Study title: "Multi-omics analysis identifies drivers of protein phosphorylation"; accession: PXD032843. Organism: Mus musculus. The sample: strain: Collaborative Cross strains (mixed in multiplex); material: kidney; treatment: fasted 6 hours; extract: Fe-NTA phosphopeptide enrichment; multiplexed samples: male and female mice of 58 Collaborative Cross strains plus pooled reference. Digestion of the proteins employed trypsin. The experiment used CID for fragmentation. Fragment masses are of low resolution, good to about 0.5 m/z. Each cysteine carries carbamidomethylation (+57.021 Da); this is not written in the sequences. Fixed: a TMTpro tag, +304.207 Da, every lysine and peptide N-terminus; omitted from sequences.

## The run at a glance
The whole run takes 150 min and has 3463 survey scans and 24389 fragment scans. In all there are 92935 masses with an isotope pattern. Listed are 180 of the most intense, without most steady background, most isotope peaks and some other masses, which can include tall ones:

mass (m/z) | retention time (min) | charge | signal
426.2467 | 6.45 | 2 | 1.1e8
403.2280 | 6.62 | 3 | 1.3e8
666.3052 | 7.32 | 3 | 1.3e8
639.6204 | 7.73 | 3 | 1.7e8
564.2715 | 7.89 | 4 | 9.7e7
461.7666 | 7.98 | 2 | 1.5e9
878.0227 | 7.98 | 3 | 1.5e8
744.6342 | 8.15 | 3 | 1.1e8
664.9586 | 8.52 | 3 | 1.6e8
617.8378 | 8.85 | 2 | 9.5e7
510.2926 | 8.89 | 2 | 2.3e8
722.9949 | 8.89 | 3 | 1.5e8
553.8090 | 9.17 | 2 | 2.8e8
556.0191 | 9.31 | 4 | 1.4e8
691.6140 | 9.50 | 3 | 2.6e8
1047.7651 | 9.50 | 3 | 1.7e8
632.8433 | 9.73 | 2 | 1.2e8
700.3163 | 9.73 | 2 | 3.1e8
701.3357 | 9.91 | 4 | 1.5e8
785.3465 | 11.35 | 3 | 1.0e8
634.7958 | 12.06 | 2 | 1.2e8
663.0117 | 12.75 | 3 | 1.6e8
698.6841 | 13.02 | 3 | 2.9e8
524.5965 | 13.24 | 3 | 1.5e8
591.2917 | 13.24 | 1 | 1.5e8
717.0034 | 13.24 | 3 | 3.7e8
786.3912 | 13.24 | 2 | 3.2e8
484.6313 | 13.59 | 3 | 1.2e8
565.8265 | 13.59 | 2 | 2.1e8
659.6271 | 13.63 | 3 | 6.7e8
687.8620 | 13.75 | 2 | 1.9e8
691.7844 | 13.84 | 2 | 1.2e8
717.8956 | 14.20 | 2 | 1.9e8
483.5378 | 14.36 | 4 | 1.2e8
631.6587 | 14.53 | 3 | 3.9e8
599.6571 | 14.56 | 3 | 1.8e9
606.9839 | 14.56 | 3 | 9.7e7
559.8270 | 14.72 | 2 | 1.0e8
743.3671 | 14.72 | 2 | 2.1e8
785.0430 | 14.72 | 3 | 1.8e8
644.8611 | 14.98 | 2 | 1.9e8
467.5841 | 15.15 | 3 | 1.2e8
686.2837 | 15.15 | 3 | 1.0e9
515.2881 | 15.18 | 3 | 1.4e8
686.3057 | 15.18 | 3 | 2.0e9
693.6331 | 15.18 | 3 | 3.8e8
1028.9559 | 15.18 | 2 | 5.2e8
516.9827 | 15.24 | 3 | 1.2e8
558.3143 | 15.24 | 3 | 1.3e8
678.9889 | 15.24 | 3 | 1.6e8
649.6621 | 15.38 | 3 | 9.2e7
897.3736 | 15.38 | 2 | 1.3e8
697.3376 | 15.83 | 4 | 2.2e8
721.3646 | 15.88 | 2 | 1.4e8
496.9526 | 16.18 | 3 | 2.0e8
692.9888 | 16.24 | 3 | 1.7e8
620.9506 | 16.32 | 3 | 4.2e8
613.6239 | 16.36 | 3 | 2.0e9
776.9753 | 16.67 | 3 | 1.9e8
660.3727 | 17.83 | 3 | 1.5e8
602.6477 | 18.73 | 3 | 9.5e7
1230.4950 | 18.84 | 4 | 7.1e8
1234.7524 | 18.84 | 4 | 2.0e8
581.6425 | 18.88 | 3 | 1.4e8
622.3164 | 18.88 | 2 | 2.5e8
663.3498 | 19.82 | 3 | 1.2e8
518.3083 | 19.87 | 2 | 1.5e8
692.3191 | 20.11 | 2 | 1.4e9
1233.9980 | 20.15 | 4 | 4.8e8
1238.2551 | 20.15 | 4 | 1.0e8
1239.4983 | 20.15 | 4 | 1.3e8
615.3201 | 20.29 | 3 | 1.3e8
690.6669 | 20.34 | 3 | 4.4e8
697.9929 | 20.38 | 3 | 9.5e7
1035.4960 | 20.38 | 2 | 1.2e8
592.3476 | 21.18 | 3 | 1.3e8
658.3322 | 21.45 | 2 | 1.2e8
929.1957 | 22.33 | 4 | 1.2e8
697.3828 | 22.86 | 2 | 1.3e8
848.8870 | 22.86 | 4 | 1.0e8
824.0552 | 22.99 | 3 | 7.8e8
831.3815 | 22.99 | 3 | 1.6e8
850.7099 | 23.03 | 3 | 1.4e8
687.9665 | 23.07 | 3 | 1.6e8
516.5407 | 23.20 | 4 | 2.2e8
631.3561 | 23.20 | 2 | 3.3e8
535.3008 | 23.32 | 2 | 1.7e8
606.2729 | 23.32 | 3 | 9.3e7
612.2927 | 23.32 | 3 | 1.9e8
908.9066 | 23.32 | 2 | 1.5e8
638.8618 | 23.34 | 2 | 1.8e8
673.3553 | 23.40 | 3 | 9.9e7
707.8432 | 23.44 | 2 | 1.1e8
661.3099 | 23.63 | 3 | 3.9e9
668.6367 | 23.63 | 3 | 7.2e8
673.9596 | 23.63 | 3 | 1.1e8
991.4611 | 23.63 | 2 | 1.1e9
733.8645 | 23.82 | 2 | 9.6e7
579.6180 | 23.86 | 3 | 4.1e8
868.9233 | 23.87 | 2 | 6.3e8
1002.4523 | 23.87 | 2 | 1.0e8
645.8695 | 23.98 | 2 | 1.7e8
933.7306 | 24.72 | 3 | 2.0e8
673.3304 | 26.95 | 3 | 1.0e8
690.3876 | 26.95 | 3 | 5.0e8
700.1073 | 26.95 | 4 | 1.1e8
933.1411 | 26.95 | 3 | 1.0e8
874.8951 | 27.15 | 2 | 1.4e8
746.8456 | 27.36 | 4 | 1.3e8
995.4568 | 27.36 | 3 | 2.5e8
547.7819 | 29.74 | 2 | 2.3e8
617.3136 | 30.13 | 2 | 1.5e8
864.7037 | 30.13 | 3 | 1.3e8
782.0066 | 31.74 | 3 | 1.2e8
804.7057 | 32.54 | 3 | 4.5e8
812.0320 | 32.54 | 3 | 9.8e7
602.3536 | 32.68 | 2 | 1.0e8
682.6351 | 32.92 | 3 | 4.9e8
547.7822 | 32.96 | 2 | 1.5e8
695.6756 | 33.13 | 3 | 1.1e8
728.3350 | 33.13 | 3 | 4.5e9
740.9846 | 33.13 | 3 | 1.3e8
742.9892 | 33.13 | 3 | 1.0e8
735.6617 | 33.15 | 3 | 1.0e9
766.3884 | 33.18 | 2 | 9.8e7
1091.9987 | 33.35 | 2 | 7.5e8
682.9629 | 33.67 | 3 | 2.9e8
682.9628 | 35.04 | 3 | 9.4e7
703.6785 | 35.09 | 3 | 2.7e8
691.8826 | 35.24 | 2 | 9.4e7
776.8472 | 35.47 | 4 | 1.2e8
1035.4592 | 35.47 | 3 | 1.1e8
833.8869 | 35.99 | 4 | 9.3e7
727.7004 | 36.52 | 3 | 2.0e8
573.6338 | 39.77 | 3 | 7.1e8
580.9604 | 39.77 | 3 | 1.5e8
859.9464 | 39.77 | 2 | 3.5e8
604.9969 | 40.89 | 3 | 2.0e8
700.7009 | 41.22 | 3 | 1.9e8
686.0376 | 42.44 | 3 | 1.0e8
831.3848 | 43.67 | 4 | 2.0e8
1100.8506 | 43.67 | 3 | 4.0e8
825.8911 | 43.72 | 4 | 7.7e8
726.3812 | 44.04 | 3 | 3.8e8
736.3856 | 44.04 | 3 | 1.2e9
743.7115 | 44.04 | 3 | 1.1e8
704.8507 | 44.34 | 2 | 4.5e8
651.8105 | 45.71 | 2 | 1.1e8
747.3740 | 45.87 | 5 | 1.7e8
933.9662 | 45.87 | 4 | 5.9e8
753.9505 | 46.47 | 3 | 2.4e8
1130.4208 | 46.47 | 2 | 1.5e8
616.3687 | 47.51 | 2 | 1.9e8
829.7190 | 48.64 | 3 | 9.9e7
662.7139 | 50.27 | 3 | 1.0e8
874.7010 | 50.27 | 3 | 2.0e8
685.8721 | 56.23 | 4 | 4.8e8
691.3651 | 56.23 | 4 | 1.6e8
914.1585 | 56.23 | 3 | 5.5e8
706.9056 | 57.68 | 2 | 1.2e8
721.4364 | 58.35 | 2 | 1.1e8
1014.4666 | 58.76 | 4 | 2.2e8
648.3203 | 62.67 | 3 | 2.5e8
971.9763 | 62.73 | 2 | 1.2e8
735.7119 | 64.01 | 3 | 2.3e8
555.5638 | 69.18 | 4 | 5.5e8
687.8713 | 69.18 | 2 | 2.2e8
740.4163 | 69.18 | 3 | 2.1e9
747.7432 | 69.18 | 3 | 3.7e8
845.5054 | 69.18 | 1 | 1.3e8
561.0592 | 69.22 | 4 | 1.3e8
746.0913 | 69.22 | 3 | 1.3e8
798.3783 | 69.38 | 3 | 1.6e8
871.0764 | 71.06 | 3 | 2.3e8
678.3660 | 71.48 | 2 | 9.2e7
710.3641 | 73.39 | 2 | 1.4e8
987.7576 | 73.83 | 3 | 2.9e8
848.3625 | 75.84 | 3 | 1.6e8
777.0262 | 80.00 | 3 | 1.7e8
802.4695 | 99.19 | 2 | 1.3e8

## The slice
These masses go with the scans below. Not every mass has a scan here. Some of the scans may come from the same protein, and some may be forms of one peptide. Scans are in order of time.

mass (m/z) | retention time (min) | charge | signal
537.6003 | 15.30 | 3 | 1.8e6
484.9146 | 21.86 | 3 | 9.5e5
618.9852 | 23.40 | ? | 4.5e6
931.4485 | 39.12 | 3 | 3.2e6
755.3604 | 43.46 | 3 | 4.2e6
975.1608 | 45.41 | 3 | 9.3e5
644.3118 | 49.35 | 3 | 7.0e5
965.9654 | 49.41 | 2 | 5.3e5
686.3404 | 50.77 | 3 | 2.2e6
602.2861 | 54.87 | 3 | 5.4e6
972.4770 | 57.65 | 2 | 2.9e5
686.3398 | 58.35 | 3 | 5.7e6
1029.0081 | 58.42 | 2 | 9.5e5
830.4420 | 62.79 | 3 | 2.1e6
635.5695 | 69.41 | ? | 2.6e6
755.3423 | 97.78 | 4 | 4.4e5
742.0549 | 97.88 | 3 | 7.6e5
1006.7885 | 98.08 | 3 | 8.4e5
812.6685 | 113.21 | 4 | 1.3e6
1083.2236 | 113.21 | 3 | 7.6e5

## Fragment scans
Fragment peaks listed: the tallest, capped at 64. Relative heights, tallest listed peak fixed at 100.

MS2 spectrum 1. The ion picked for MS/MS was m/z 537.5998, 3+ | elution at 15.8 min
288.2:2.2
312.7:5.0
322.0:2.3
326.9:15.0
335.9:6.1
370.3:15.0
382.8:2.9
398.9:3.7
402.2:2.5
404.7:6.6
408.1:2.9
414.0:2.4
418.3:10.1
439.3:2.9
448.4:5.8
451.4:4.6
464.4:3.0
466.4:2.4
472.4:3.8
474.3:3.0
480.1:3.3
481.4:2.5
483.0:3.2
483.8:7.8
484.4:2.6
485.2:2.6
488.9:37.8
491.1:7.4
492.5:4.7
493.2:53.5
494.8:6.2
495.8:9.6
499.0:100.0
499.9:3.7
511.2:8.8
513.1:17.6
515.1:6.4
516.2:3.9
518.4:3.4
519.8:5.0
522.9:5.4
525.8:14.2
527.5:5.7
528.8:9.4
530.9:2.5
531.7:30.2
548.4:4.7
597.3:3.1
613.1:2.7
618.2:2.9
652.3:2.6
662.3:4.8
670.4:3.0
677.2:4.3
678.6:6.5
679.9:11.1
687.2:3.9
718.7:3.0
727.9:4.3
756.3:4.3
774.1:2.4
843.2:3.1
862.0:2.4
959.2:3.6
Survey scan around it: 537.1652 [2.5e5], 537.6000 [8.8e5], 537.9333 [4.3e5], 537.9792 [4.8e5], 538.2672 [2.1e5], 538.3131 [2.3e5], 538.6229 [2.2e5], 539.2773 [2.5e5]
Hits:
1. IPHSS[Phospho]SSENIR [favoured, 65%]
2. IPHSSS[Phospho]SENIR [outside chance, 25%]
3. IPHSSSS[Phospho]ENIR [outside chance, 5%]
Localization is not certain.
From: Protein phosphatase Slingshot homolog 2 (Ssh2, Q5SW75)
Fragment matches (top candidate): y2 = 288.2, y3 = 402.2, b1 = 418.3, b3 = 652.3, b3++ = 326.9, b4++ = 370.3, b5-H3PO4++ = 404.7, b6-H3PO4++ = 448.4, p-H2O+++ = 531.7

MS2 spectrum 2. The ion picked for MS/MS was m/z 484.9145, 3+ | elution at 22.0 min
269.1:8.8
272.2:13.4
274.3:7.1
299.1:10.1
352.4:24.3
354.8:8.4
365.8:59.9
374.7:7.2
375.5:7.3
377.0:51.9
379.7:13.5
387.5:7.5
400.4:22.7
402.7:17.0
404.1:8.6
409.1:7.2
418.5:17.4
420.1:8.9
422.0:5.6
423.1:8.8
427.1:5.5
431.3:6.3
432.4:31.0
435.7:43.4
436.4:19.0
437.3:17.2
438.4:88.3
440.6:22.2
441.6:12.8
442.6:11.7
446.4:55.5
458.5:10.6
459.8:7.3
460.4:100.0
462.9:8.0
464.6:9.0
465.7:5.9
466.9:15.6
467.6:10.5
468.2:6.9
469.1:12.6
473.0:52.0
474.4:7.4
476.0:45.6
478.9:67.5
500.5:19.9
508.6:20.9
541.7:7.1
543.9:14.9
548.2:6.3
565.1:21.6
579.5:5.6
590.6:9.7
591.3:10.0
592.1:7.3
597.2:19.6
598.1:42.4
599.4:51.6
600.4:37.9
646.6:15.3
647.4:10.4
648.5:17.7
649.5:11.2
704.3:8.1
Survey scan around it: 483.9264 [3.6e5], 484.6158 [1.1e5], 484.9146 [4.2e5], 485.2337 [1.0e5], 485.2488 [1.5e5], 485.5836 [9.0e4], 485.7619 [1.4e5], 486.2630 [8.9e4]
Hits: unknown

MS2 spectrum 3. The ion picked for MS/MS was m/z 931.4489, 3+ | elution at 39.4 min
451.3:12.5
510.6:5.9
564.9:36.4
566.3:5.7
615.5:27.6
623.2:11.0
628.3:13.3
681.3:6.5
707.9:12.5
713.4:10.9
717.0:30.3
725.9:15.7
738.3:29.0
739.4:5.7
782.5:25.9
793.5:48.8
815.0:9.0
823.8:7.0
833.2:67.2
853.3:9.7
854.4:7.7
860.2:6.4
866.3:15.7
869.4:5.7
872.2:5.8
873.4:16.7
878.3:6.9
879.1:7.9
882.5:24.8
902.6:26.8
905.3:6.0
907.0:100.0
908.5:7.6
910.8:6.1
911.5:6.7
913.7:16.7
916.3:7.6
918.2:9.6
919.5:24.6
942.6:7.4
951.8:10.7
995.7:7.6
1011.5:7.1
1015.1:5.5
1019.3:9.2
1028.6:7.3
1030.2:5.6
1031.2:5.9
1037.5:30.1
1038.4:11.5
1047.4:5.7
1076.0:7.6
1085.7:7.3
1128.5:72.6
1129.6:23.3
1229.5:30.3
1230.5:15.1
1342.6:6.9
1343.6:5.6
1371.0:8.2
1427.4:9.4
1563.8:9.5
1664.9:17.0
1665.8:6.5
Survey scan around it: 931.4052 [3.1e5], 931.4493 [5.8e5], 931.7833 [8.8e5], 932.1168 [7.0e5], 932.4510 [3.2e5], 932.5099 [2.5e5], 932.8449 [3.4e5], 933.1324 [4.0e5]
Hits:
1. SGTSTPTTPGSTAITPGT[Phospho]PPSYSSR [favoured, 70%]
2. SGTSTPTTPGSTAITPGTPPS[Phospho]YSSR [outside chance, 5%]
3. SGTSTPTTPGSTAITPGTPPSYS[Phospho]SR [outside chance, 5%]
4. SGTSTPTTPGSTAITPGTPPSYSS[Phospho]R [outside chance, 5%]
5. another sequence or form [outside chance, 15%]
Localization is not certain.
From: Microtubule-associated protein 2 (Map2, P20357)
Fragment matches (top candidate): y7 = 793.5, y9 = 1031.2, y10 = 1128.5, y10++ = 564.9, y11 = 1229.5, y11++ = 615.5, y12 = 1342.6, y17++ = 878.3, b5 = 738.3, b8 = 1037.5, b13++ = 725.9, b14 = 1563.8, b14++ = 782.5, b15 = 1664.9, b15++ = 833.2, y11-H3PO4++ = 566.3, y17-H2O++ = 869.4, b12-H2O++ = 681.3, b13-H2O++ = 717.0, b18-H3PO4++ = 951.8, a7 = 908.5, b5 M+1 = 739.4, b8 M+1 = 1038.4, y10 M+1 = 1129.6, y11 M+1 = 1230.5, y12 M+1 = 1343.6, b15 M+1 = 1665.8

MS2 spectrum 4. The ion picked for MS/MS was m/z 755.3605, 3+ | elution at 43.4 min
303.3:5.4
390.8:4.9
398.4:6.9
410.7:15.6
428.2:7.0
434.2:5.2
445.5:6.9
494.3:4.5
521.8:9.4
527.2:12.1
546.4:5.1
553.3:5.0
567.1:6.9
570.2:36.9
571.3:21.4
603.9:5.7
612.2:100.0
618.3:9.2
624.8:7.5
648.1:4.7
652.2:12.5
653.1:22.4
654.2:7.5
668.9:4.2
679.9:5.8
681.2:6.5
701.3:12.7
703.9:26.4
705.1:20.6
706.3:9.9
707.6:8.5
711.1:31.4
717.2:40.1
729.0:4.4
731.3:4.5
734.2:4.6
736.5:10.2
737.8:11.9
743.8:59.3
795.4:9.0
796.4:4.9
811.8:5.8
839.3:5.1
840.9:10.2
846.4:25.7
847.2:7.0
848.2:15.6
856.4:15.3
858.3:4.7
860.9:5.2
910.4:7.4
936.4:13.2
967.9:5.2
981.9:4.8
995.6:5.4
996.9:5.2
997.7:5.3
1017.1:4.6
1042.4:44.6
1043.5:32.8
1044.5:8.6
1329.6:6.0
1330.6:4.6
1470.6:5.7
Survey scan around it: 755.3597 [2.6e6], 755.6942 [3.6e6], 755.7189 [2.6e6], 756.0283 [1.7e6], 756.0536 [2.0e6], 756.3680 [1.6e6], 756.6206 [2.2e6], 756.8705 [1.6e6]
Hits:
1. AST[Phospho]PDWPSQDPQPGLQR [uncertain, 50%]
2. AS[Phospho]TPDWPSQDPQPGLQR [uncertain, 40%]
Localization is not certain.
From: Mitotic interactor and substrate of PLK1 (Misp, Q9D279)
Fragment matches (top candidate): y2 = 303.3, y5 = 570.2, y7 = 795.4, y8 = 910.4, y11++ = 612.2, b5 = 856.4, b6 = 1042.4, b12++ = 848.2, y5-NH3 = 553.3, b3-H3PO4 = 546.4, b9-H2O++ = 668.9, y16-NH3++ or y16-H2O++ = 936.4, y7 M+1 = 796.4, b6 M+1 = 1043.5

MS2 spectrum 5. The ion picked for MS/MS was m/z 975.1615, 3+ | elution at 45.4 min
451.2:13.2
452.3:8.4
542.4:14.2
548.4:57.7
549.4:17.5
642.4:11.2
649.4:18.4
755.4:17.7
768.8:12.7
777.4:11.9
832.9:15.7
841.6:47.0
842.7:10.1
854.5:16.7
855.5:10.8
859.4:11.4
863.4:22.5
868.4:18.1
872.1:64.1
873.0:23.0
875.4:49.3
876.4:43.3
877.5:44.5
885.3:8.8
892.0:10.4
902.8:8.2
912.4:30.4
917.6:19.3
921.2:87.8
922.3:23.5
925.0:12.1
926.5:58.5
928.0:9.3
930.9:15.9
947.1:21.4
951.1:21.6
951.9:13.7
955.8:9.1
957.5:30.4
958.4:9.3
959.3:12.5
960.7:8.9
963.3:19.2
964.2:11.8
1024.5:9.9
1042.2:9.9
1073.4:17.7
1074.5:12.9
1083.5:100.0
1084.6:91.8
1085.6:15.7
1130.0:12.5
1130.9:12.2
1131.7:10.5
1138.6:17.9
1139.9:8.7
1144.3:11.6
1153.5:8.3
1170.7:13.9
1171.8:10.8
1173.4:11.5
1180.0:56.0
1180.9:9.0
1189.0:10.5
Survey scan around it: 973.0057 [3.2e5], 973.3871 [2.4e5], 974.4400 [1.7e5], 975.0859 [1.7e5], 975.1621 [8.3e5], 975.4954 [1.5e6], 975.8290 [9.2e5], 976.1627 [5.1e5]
Hits:
1. SIHIVNDPGSQTQAES[Phospho]PETPK [secure, 98%]
From: Mitotic interactor and substrate of PLK1 (Misp, Q9D279)
Fragment matches: y1 = 451.2, y2 = 548.4, y3 = 649.4, y5 = 875.4, y14++ = 921.2, b3 = 642.4, b4 = 755.4, b5 = 854.5, b7 = 1083.5, b7++ = 542.4, b12++ = 777.4, b13++ = 841.6, y14-H3PO4++ or y13++ = 872.1, b17-H3PO4++ or y6-H2O = 1024.5, b17++ or y7-H3PO4 = 1073.4, y2 M+1 = 549.4, b5 M+1 = 855.5

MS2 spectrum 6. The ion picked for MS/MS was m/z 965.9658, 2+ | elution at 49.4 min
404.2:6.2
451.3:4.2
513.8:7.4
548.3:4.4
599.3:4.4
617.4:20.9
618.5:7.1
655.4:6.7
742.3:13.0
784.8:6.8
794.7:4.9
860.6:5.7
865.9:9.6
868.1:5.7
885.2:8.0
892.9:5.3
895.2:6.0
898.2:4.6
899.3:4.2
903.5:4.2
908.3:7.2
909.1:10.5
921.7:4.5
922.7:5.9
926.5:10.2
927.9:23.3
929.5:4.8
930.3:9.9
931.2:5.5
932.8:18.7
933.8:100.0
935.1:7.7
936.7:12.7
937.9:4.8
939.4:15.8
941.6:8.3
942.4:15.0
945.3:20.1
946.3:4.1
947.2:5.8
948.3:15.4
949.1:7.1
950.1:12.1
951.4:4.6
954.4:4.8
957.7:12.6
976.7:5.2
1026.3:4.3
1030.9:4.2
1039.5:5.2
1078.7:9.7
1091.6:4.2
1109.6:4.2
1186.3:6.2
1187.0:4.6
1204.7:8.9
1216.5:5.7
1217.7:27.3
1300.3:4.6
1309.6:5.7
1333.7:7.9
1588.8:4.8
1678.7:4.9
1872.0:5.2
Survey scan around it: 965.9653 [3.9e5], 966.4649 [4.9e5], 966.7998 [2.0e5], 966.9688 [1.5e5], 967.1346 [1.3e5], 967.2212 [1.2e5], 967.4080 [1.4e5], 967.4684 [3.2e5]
Hits:
1. ENS[Phospho]PFINNVEVER [probable, 90%]
From: Solute carrier family 12 member 7 (Slc12a7, Q9WVL3)
Fragment matches: y10 = 1216.5, b2 = 548.3, y8-H2O = 954.4, b3-H3PO4 = 617.4, b5-H2O = 941.6, b5-NH3 = 942.4, b3-H3PO4 M+1 = 618.5

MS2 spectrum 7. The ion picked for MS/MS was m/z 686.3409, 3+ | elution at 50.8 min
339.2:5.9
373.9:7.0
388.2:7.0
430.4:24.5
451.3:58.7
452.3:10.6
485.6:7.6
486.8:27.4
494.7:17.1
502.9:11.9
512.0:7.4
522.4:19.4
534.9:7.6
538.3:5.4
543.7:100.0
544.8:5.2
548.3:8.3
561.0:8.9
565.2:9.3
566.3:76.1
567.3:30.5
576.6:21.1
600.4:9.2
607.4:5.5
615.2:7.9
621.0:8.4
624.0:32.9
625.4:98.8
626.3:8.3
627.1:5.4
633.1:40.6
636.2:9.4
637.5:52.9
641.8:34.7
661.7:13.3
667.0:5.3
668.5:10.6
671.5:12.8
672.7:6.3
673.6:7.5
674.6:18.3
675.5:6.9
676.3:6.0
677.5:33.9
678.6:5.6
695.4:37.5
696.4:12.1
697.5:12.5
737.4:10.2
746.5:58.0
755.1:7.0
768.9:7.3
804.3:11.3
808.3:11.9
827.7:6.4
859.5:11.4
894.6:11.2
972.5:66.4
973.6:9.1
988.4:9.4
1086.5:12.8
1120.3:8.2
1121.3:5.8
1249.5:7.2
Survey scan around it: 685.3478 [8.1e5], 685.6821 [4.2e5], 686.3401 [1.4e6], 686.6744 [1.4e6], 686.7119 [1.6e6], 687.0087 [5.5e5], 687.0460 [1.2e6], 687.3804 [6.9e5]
Hits:
1. NASTS[Phospho]FQELEDK [uncertain, 60%]
2. NAS[Phospho]TSFQELEDK [outside chance, 25%]
3. NAST[Phospho]SFQELEDK [outside chance, 15%]
Localization is not certain.
From: DnaJ homolog subfamily C member 2 (Dnajc2, P54103)
Fragment matches (top candidate): y1 = 451.3, y2 = 566.3, y3 = 695.4, y4 = 808.3, b7 = 1120.3, b7++ = 561.0, b8 = 1249.5, b8++ = 625.4, b10++ = 746.5, b11++ = 804.3, y2-H2O = 548.3, b6-H3PO4 = 894.6, b7-H3PO4++ = 512.0, b8-H3PO4++ = 576.6, b9-H3PO4++ = 633.1, b10-H3PO4++ = 697.5, b10-H2O++ = 737.4, b11-H3PO4++ = 755.1, y1 M+1 = 452.3, y2 M+1 = 567.3, y3 M+1 = 696.4, b7 M+1 = 1121.3

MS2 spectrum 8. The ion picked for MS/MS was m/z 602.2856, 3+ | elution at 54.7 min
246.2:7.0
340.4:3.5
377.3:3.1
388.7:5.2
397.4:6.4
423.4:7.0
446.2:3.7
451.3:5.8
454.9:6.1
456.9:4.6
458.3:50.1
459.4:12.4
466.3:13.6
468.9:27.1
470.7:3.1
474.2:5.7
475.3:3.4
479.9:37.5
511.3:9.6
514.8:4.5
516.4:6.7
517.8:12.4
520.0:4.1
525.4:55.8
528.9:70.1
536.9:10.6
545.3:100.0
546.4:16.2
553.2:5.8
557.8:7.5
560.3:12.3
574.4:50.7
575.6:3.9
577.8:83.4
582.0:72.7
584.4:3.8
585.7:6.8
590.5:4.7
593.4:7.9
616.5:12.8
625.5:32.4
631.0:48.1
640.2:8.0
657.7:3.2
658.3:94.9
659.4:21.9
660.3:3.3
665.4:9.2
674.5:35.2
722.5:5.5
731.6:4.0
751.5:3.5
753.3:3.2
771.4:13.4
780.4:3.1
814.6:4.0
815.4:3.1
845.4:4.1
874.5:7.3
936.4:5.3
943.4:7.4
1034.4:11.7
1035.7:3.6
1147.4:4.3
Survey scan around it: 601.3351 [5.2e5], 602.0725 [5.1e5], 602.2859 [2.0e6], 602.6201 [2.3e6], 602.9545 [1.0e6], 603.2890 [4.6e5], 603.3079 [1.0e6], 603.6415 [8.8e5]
Hits:
1. SLS[Phospho]SDCILSPDAR [uncertain, 40%]
2. SLSS[Phospho]DCILSPDAR [outside chance, 30%]
3. S[Phospho]LSSDCILSPDAR [outside chance, 25%]
Localization is not certain.
From: Mitotic interactor and substrate of PLK1 (Misp, Q9D279)
Fragment matches (top candidate): y2 = 246.2, y4 = 458.3, y5 = 545.3, y6 = 658.3, y7 = 771.4, y8++ = 466.3, b5 = 874.5, b6 = 1034.4, b6++ = 517.8, b7 = 1147.4, b8++ = 631.0, b9++ = 674.5, b11++ = 780.4, b6-H3PO4 = 936.4, b6-H3PO4++ = 468.9, b7-H3PO4++ = 525.4, b8-H3PO4++ = 582.0, b9-H3PO4++ = 625.5, b9-H2O++ = 665.4, b11-H3PO4++ = 731.6, b7++ or b3-H3PO4 = 574.4, y4 M+1 = 459.4, y5 M+1 = 546.4, y6 M+1 = 659.4

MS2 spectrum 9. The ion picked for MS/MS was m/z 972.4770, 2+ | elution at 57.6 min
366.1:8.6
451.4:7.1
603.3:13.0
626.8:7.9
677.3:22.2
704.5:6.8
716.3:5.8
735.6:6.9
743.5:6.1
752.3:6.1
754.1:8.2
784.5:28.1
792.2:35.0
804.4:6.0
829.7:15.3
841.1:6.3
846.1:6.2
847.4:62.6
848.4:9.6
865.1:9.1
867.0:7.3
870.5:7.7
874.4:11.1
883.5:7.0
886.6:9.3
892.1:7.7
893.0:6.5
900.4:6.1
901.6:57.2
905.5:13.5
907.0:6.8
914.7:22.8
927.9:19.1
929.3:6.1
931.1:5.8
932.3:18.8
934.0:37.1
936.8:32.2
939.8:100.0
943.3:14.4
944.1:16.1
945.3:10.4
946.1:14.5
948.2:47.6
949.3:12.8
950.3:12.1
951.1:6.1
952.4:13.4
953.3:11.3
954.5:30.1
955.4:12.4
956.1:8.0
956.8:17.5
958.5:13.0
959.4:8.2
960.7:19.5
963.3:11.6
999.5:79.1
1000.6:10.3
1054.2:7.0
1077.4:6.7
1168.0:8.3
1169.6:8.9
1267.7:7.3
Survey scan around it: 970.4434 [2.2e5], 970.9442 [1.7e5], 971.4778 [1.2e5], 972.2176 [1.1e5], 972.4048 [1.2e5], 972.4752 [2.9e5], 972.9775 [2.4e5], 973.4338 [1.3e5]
Hits:
1. LSGDTS[Phospho]PPTTPSFPR [favoured, 70%]
2. LSGDT[Phospho]SPPTTPSFPR [outside chance, 15%]
3. another sequence or form [outside chance, 15%]
Localization is not certain.
From: Lethal(3)malignant brain tumor-like protein 3 (L3mbtl3, Q8BLB7)
Fragment matches (top candidate): y5 = 603.3, y6 = 704.5, y9 = 999.5, y11 = 1267.7, b4 = 677.3, y11-H3PO4 = 1169.6, b6-H3PO4 = 847.4, p-H2O++ = 963.3, b6-H3PO4 M+1 = 848.4, y9 M+1 = 1000.6

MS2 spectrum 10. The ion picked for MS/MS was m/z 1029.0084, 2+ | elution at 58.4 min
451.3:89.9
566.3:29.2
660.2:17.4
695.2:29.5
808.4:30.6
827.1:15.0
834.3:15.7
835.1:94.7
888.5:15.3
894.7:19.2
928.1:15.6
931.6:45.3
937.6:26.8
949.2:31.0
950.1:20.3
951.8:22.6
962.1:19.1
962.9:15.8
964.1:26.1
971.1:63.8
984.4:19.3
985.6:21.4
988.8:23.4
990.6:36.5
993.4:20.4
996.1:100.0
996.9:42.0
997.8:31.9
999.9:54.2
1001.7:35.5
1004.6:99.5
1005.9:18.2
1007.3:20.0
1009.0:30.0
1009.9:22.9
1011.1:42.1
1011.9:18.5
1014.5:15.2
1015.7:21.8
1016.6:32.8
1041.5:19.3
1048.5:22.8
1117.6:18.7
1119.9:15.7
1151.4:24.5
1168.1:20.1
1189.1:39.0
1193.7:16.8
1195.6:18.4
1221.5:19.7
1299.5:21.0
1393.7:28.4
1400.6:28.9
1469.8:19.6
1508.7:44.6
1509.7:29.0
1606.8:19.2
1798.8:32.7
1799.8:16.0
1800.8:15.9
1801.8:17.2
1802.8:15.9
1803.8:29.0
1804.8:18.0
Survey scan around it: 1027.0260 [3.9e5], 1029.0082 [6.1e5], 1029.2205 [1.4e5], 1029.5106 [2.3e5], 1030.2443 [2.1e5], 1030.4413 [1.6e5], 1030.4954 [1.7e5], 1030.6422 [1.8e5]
Hits:
1. NAS[Phospho]TSFQELEDK [probable, 85%]
2. NAST[Phospho]SFQELEDK [outside chance, 10%]
Localization is not certain.
From: DnaJ homolog subfamily C member 2 (Dnajc2, P54103)
Fragment matches (top candidate): y1 = 451.3, y2 = 566.3, y3 = 695.2, y4 = 808.4, y5 = 937.6, y8 = 1299.5, y9 = 1400.6, b11 = 1606.8, y6-NH3 = 1048.5, y7-NH3 = 1195.6, y10-H3PO4 = 1469.8, b4-H3PO4 = 660.2, b8-H3PO4 = 1151.4, b10-H3PO4 = 1393.7, b11-H3PO4 = 1508.7, a8 = 1221.5, b11-H3PO4 M+1 = 1509.7

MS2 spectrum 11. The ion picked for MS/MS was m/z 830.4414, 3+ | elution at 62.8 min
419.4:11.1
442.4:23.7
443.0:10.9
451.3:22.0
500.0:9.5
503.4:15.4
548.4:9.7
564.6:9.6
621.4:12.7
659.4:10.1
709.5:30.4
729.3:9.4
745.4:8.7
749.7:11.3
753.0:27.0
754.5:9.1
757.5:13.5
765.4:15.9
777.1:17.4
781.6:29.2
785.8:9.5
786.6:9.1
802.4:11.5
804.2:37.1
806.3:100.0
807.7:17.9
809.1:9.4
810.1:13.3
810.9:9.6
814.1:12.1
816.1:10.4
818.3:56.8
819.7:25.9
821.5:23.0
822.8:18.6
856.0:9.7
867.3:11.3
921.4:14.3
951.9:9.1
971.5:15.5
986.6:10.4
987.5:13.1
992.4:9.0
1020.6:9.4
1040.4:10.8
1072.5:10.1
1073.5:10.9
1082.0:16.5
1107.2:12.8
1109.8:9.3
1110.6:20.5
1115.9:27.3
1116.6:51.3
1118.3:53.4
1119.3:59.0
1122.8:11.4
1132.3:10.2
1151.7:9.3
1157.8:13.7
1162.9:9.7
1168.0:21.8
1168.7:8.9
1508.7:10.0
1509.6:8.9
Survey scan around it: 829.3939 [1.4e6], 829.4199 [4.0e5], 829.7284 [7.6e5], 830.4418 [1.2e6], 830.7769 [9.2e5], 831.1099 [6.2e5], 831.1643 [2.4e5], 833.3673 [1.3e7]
Hits:
1. NAS[Phospho]TSFQELEDKK [uncertain, 40%]
2. NASTS[Phospho]FQELEDKK [outside chance, 30%]
3. NAST[Phospho]SFQELEDKK [outside chance, 15%]
Localization is not certain.
From: DnaJ homolog subfamily C member 2 (Dnajc2, P54103)
Fragment matches (top candidate): y1 = 451.3, y2++ = 442.4, y4++ = 564.6, y7++ = 749.7, b1 = 419.4, b6 = 992.4, b11++ = 804.2, y4-H2O = 1109.8, y4-NH3 = 1110.6, b11-H3PO4 = 1508.7, y3++ or y7+++ = 500.0, b11-H3PO4 M+1 = 1509.6

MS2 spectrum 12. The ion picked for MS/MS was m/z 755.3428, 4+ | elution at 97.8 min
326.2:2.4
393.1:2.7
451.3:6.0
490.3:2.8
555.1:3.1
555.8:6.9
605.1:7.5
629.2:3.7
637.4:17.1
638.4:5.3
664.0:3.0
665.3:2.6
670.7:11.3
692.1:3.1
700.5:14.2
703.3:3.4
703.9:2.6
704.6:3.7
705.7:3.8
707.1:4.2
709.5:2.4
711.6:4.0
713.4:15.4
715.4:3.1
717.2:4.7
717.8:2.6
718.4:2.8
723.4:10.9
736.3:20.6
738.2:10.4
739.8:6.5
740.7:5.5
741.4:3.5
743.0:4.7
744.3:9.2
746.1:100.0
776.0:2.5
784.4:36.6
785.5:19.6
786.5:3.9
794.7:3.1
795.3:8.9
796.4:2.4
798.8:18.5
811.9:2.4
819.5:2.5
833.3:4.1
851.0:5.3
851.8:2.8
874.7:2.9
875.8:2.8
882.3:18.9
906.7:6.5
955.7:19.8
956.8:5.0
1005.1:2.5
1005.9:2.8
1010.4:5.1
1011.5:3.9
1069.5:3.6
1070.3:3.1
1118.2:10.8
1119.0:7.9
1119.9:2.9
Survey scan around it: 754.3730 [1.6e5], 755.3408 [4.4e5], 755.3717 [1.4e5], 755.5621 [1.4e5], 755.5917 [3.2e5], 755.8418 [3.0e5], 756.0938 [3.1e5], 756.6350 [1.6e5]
Hits:
1. NAFFPEVFS[Phospho]PVPAEDESHEQDSR [uncertain, 55%]
2. NAFFPEVFSPVPAEDESHEQDS[Phospho]R [outside chance, 25%]
3. NAFFPEVFSPVPAEDES[Phospho]HEQDSR [outside chance, 10%]
Localization is not certain.
From: Mitotic interactor and substrate of PLK1 (Misp, Q9D279)
Fragment matches (top candidate): y12++ = 700.5, y14++ = 798.8, y15++ = 882.3, y16++ = 955.7, y17++ = 1005.1, y17+++ = 670.7, y19++ = 1118.2, y19+++ = 746.1, b2 = 490.3, b3 = 637.4, b4 = 784.4, b6 = 1010.4, b3 M+1 = 638.4, b4 M+1 = 785.5, b6 M+1 = 1011.5

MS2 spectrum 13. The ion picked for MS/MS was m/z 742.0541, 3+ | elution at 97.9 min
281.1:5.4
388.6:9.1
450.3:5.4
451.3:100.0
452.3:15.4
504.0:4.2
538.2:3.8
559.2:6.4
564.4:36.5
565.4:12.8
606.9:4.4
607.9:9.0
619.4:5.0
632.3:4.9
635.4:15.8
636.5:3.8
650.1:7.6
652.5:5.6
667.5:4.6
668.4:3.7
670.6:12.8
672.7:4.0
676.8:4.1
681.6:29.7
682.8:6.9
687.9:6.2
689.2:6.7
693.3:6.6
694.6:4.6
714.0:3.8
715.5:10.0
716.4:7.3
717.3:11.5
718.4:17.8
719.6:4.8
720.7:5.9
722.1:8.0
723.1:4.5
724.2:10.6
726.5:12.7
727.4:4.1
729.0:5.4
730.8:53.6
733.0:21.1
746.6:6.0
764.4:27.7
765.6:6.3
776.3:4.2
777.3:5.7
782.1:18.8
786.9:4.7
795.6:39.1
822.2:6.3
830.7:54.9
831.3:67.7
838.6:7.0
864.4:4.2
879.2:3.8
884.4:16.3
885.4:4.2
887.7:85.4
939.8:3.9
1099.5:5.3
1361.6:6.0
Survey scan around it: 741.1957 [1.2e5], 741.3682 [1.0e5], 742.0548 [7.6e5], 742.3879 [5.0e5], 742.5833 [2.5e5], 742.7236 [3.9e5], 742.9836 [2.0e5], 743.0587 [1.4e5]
Hits:
1. GS[Phospho]QGGLSQDFVEALK [secure, 99%]
From: Probable D-lactate dehydrogenase, mitochondrial (Ldhd, Q7TNG8)
Fragment matches: y1 = 451.3, y2 = 564.4, y3 = 635.4, y4 = 764.4, y9++ = 670.6, b6 = 884.4, b8 = 1099.5, b9++ = 607.9, b10 = 1361.6, b10++ = 681.6, b11++ = 730.8, b12++ = 795.6, b13++ = 831.3, b14++ = 887.7, y10-H2O++ = 718.4, b10-H3PO4++ = 632.3, b11-H2O++ = 722.1, b13-H3PO4++ = 782.1, b14-H3PO4++ = 838.6, y1 M+1 = 452.3, y2 M+1 = 565.4, y3 M+1 = 636.5, b6 M+1 = 885.4

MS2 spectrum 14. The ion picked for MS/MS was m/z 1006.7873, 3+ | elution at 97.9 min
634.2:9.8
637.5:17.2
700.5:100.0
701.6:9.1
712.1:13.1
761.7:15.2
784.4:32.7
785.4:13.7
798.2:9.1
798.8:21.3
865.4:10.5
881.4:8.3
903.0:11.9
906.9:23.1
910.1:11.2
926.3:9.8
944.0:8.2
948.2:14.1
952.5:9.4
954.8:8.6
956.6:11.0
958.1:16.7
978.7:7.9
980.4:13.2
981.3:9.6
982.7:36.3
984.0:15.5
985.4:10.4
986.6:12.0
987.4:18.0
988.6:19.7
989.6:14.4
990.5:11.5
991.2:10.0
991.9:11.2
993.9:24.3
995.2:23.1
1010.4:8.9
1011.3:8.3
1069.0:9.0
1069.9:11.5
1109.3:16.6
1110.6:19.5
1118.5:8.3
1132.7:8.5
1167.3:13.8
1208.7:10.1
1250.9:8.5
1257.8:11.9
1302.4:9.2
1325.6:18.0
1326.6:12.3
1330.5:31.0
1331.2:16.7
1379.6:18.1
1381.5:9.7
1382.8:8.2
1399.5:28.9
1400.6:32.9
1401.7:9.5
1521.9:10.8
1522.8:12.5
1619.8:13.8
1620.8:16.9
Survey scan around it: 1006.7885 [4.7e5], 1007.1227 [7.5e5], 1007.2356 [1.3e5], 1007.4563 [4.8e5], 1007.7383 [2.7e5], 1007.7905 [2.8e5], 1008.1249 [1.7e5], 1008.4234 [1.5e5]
Hits:
1. NAFFPEVFS[Phospho]PVPAEDESHEQDSR [secure, 99%]
From: Mitotic interactor and substrate of PLK1 (Misp, Q9D279)
Fragment matches: y5 = 634.2, y8 = 987.4, y11 = 1302.4, y12 = 1399.5, y12++ = 700.5, y14++ = 798.8, y18++ = 1069.9, b4 = 784.4, b11 = 1619.8, b19++ = 1257.8, b21++ = 1379.6, b9-H3PO4 = 1325.6, b14-H3PO4++ = 910.1, b19-H3PO4++ = 1208.7, b21-H3PO4++ = 1330.5, b4 M+1 = 785.4, b9-H3PO4 M+1 = 1326.6, b11 M+1 = 1620.8

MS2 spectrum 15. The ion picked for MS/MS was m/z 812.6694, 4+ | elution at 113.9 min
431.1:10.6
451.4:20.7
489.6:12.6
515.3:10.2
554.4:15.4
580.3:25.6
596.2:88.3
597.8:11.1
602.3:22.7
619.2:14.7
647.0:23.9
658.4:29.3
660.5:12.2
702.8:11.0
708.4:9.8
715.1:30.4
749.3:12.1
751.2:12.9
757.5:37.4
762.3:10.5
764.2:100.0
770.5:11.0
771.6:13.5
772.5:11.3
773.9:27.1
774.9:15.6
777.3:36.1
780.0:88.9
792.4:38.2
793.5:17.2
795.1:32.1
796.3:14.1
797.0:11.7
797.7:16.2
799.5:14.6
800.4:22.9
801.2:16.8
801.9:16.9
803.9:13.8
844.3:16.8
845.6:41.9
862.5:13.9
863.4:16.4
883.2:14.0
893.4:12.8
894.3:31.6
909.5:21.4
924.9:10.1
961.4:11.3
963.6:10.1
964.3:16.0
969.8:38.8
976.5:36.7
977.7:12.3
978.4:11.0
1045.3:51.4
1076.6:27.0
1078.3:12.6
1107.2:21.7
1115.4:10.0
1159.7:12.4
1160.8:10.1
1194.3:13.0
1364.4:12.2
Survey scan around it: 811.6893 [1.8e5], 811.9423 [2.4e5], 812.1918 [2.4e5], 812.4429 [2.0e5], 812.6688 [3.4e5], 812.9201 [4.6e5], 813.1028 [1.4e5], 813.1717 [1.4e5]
Hits:
1. DDQEWESTS[Phospho]PPKPTVFISGVIAR [probable, 85%]
2. DDQEWEST[Phospho]SPPKPTVFISGVIAR [outside chance, 10%]
Localization is not certain.
From: Death-associated protein 1 (Dap, Q91XC8)
Fragment matches (top candidate): y5 = 515.3, y6 = 602.3, y7 = 715.1, y8 = 862.5, y9 = 961.4, y11 = 1159.7, y11++ = 580.3, y12++ = 796.3, y14++ = 893.4, y14+++ = 596.2, y18+++ = 757.5, b4 = 792.4, b6 = 1107.2, b7 = 1194.3, b12++ = 1045.3, b9-H3PO4 = 1364.4, b11-H3PO4++ = 780.0, b4 M+1 = 793.5, y11 M+1 = 1160.8

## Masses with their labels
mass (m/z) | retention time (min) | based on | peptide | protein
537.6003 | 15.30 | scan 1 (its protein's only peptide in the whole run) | IPHSS[Phospho]SSENIR (site uncertain) | Ssh2 (rests on one peptide)
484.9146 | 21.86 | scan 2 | no label | -
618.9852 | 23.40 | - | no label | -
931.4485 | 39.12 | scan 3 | SGTSTPTTPGSTAITPGT[Phospho]PPSYSSR (site uncertain) | Map2
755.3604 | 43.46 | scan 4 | AST[Phospho]PDWPSQDPQPGLQR (site uncertain) | Misp
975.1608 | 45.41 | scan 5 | SIHIVNDPGSQTQAES[Phospho]PETPK | Misp
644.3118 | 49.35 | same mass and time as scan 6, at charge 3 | ENS[Phospho]PFINNVEVER | Slc12a7
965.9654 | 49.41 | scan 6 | ENS[Phospho]PFINNVEVER | Slc12a7
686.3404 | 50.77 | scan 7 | NASTS[Phospho]FQELEDK (site uncertain) | Dnajc2
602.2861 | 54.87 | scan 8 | SLS[Phospho]SDCILSPDAR (site uncertain) | Misp
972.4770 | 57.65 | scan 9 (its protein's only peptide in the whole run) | LSGDTS[Phospho]PPTTPSFPR (site uncertain) | L3mbtl3 (rests on one peptide)
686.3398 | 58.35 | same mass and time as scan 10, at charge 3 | NAS[Phospho]TSFQELEDK (site uncertain) | Dnajc2
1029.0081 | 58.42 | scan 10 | NAS[Phospho]TSFQELEDK (site uncertain) | Dnajc2
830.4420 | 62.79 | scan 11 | NAS[Phospho]TSFQELEDKK (site uncertain) | Dnajc2
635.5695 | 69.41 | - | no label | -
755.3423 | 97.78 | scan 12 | NAFFPEVFS[Phospho]PVPAEDESHEQDSR (site uncertain) | Misp
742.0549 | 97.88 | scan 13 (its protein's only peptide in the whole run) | GS[Phospho]QGGLSQDFVEALK | Ldhd (rests on one peptide)
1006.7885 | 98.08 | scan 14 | NAFFPEVFS[Phospho]PVPAEDESHEQDSR | Misp
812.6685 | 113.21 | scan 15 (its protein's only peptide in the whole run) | DDQEWESTS[Phospho]PPKPTVFISGVIAR (site uncertain) | Dap (rests on one peptide)
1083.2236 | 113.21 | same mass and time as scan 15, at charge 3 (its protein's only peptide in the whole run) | DDQEWESTS[Phospho]PPKPTVFISGVIAR (site uncertain) | Dap (rests on one peptide)

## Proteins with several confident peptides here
- Scans 4, 5, 8, 12 and 14: 4 peptides of Mitotic interactor and substrate of PLK1 (Misp, Q9D279). These scans cover residues 238-258, 345-374 and 533-555 of its 648 residues.
- Scans 7, 10 and 11: 2 peptides of DnaJ homolog subfamily C member 2 (Dnajc2, P54103). These scans cover residues 45-57 of its 621 residues.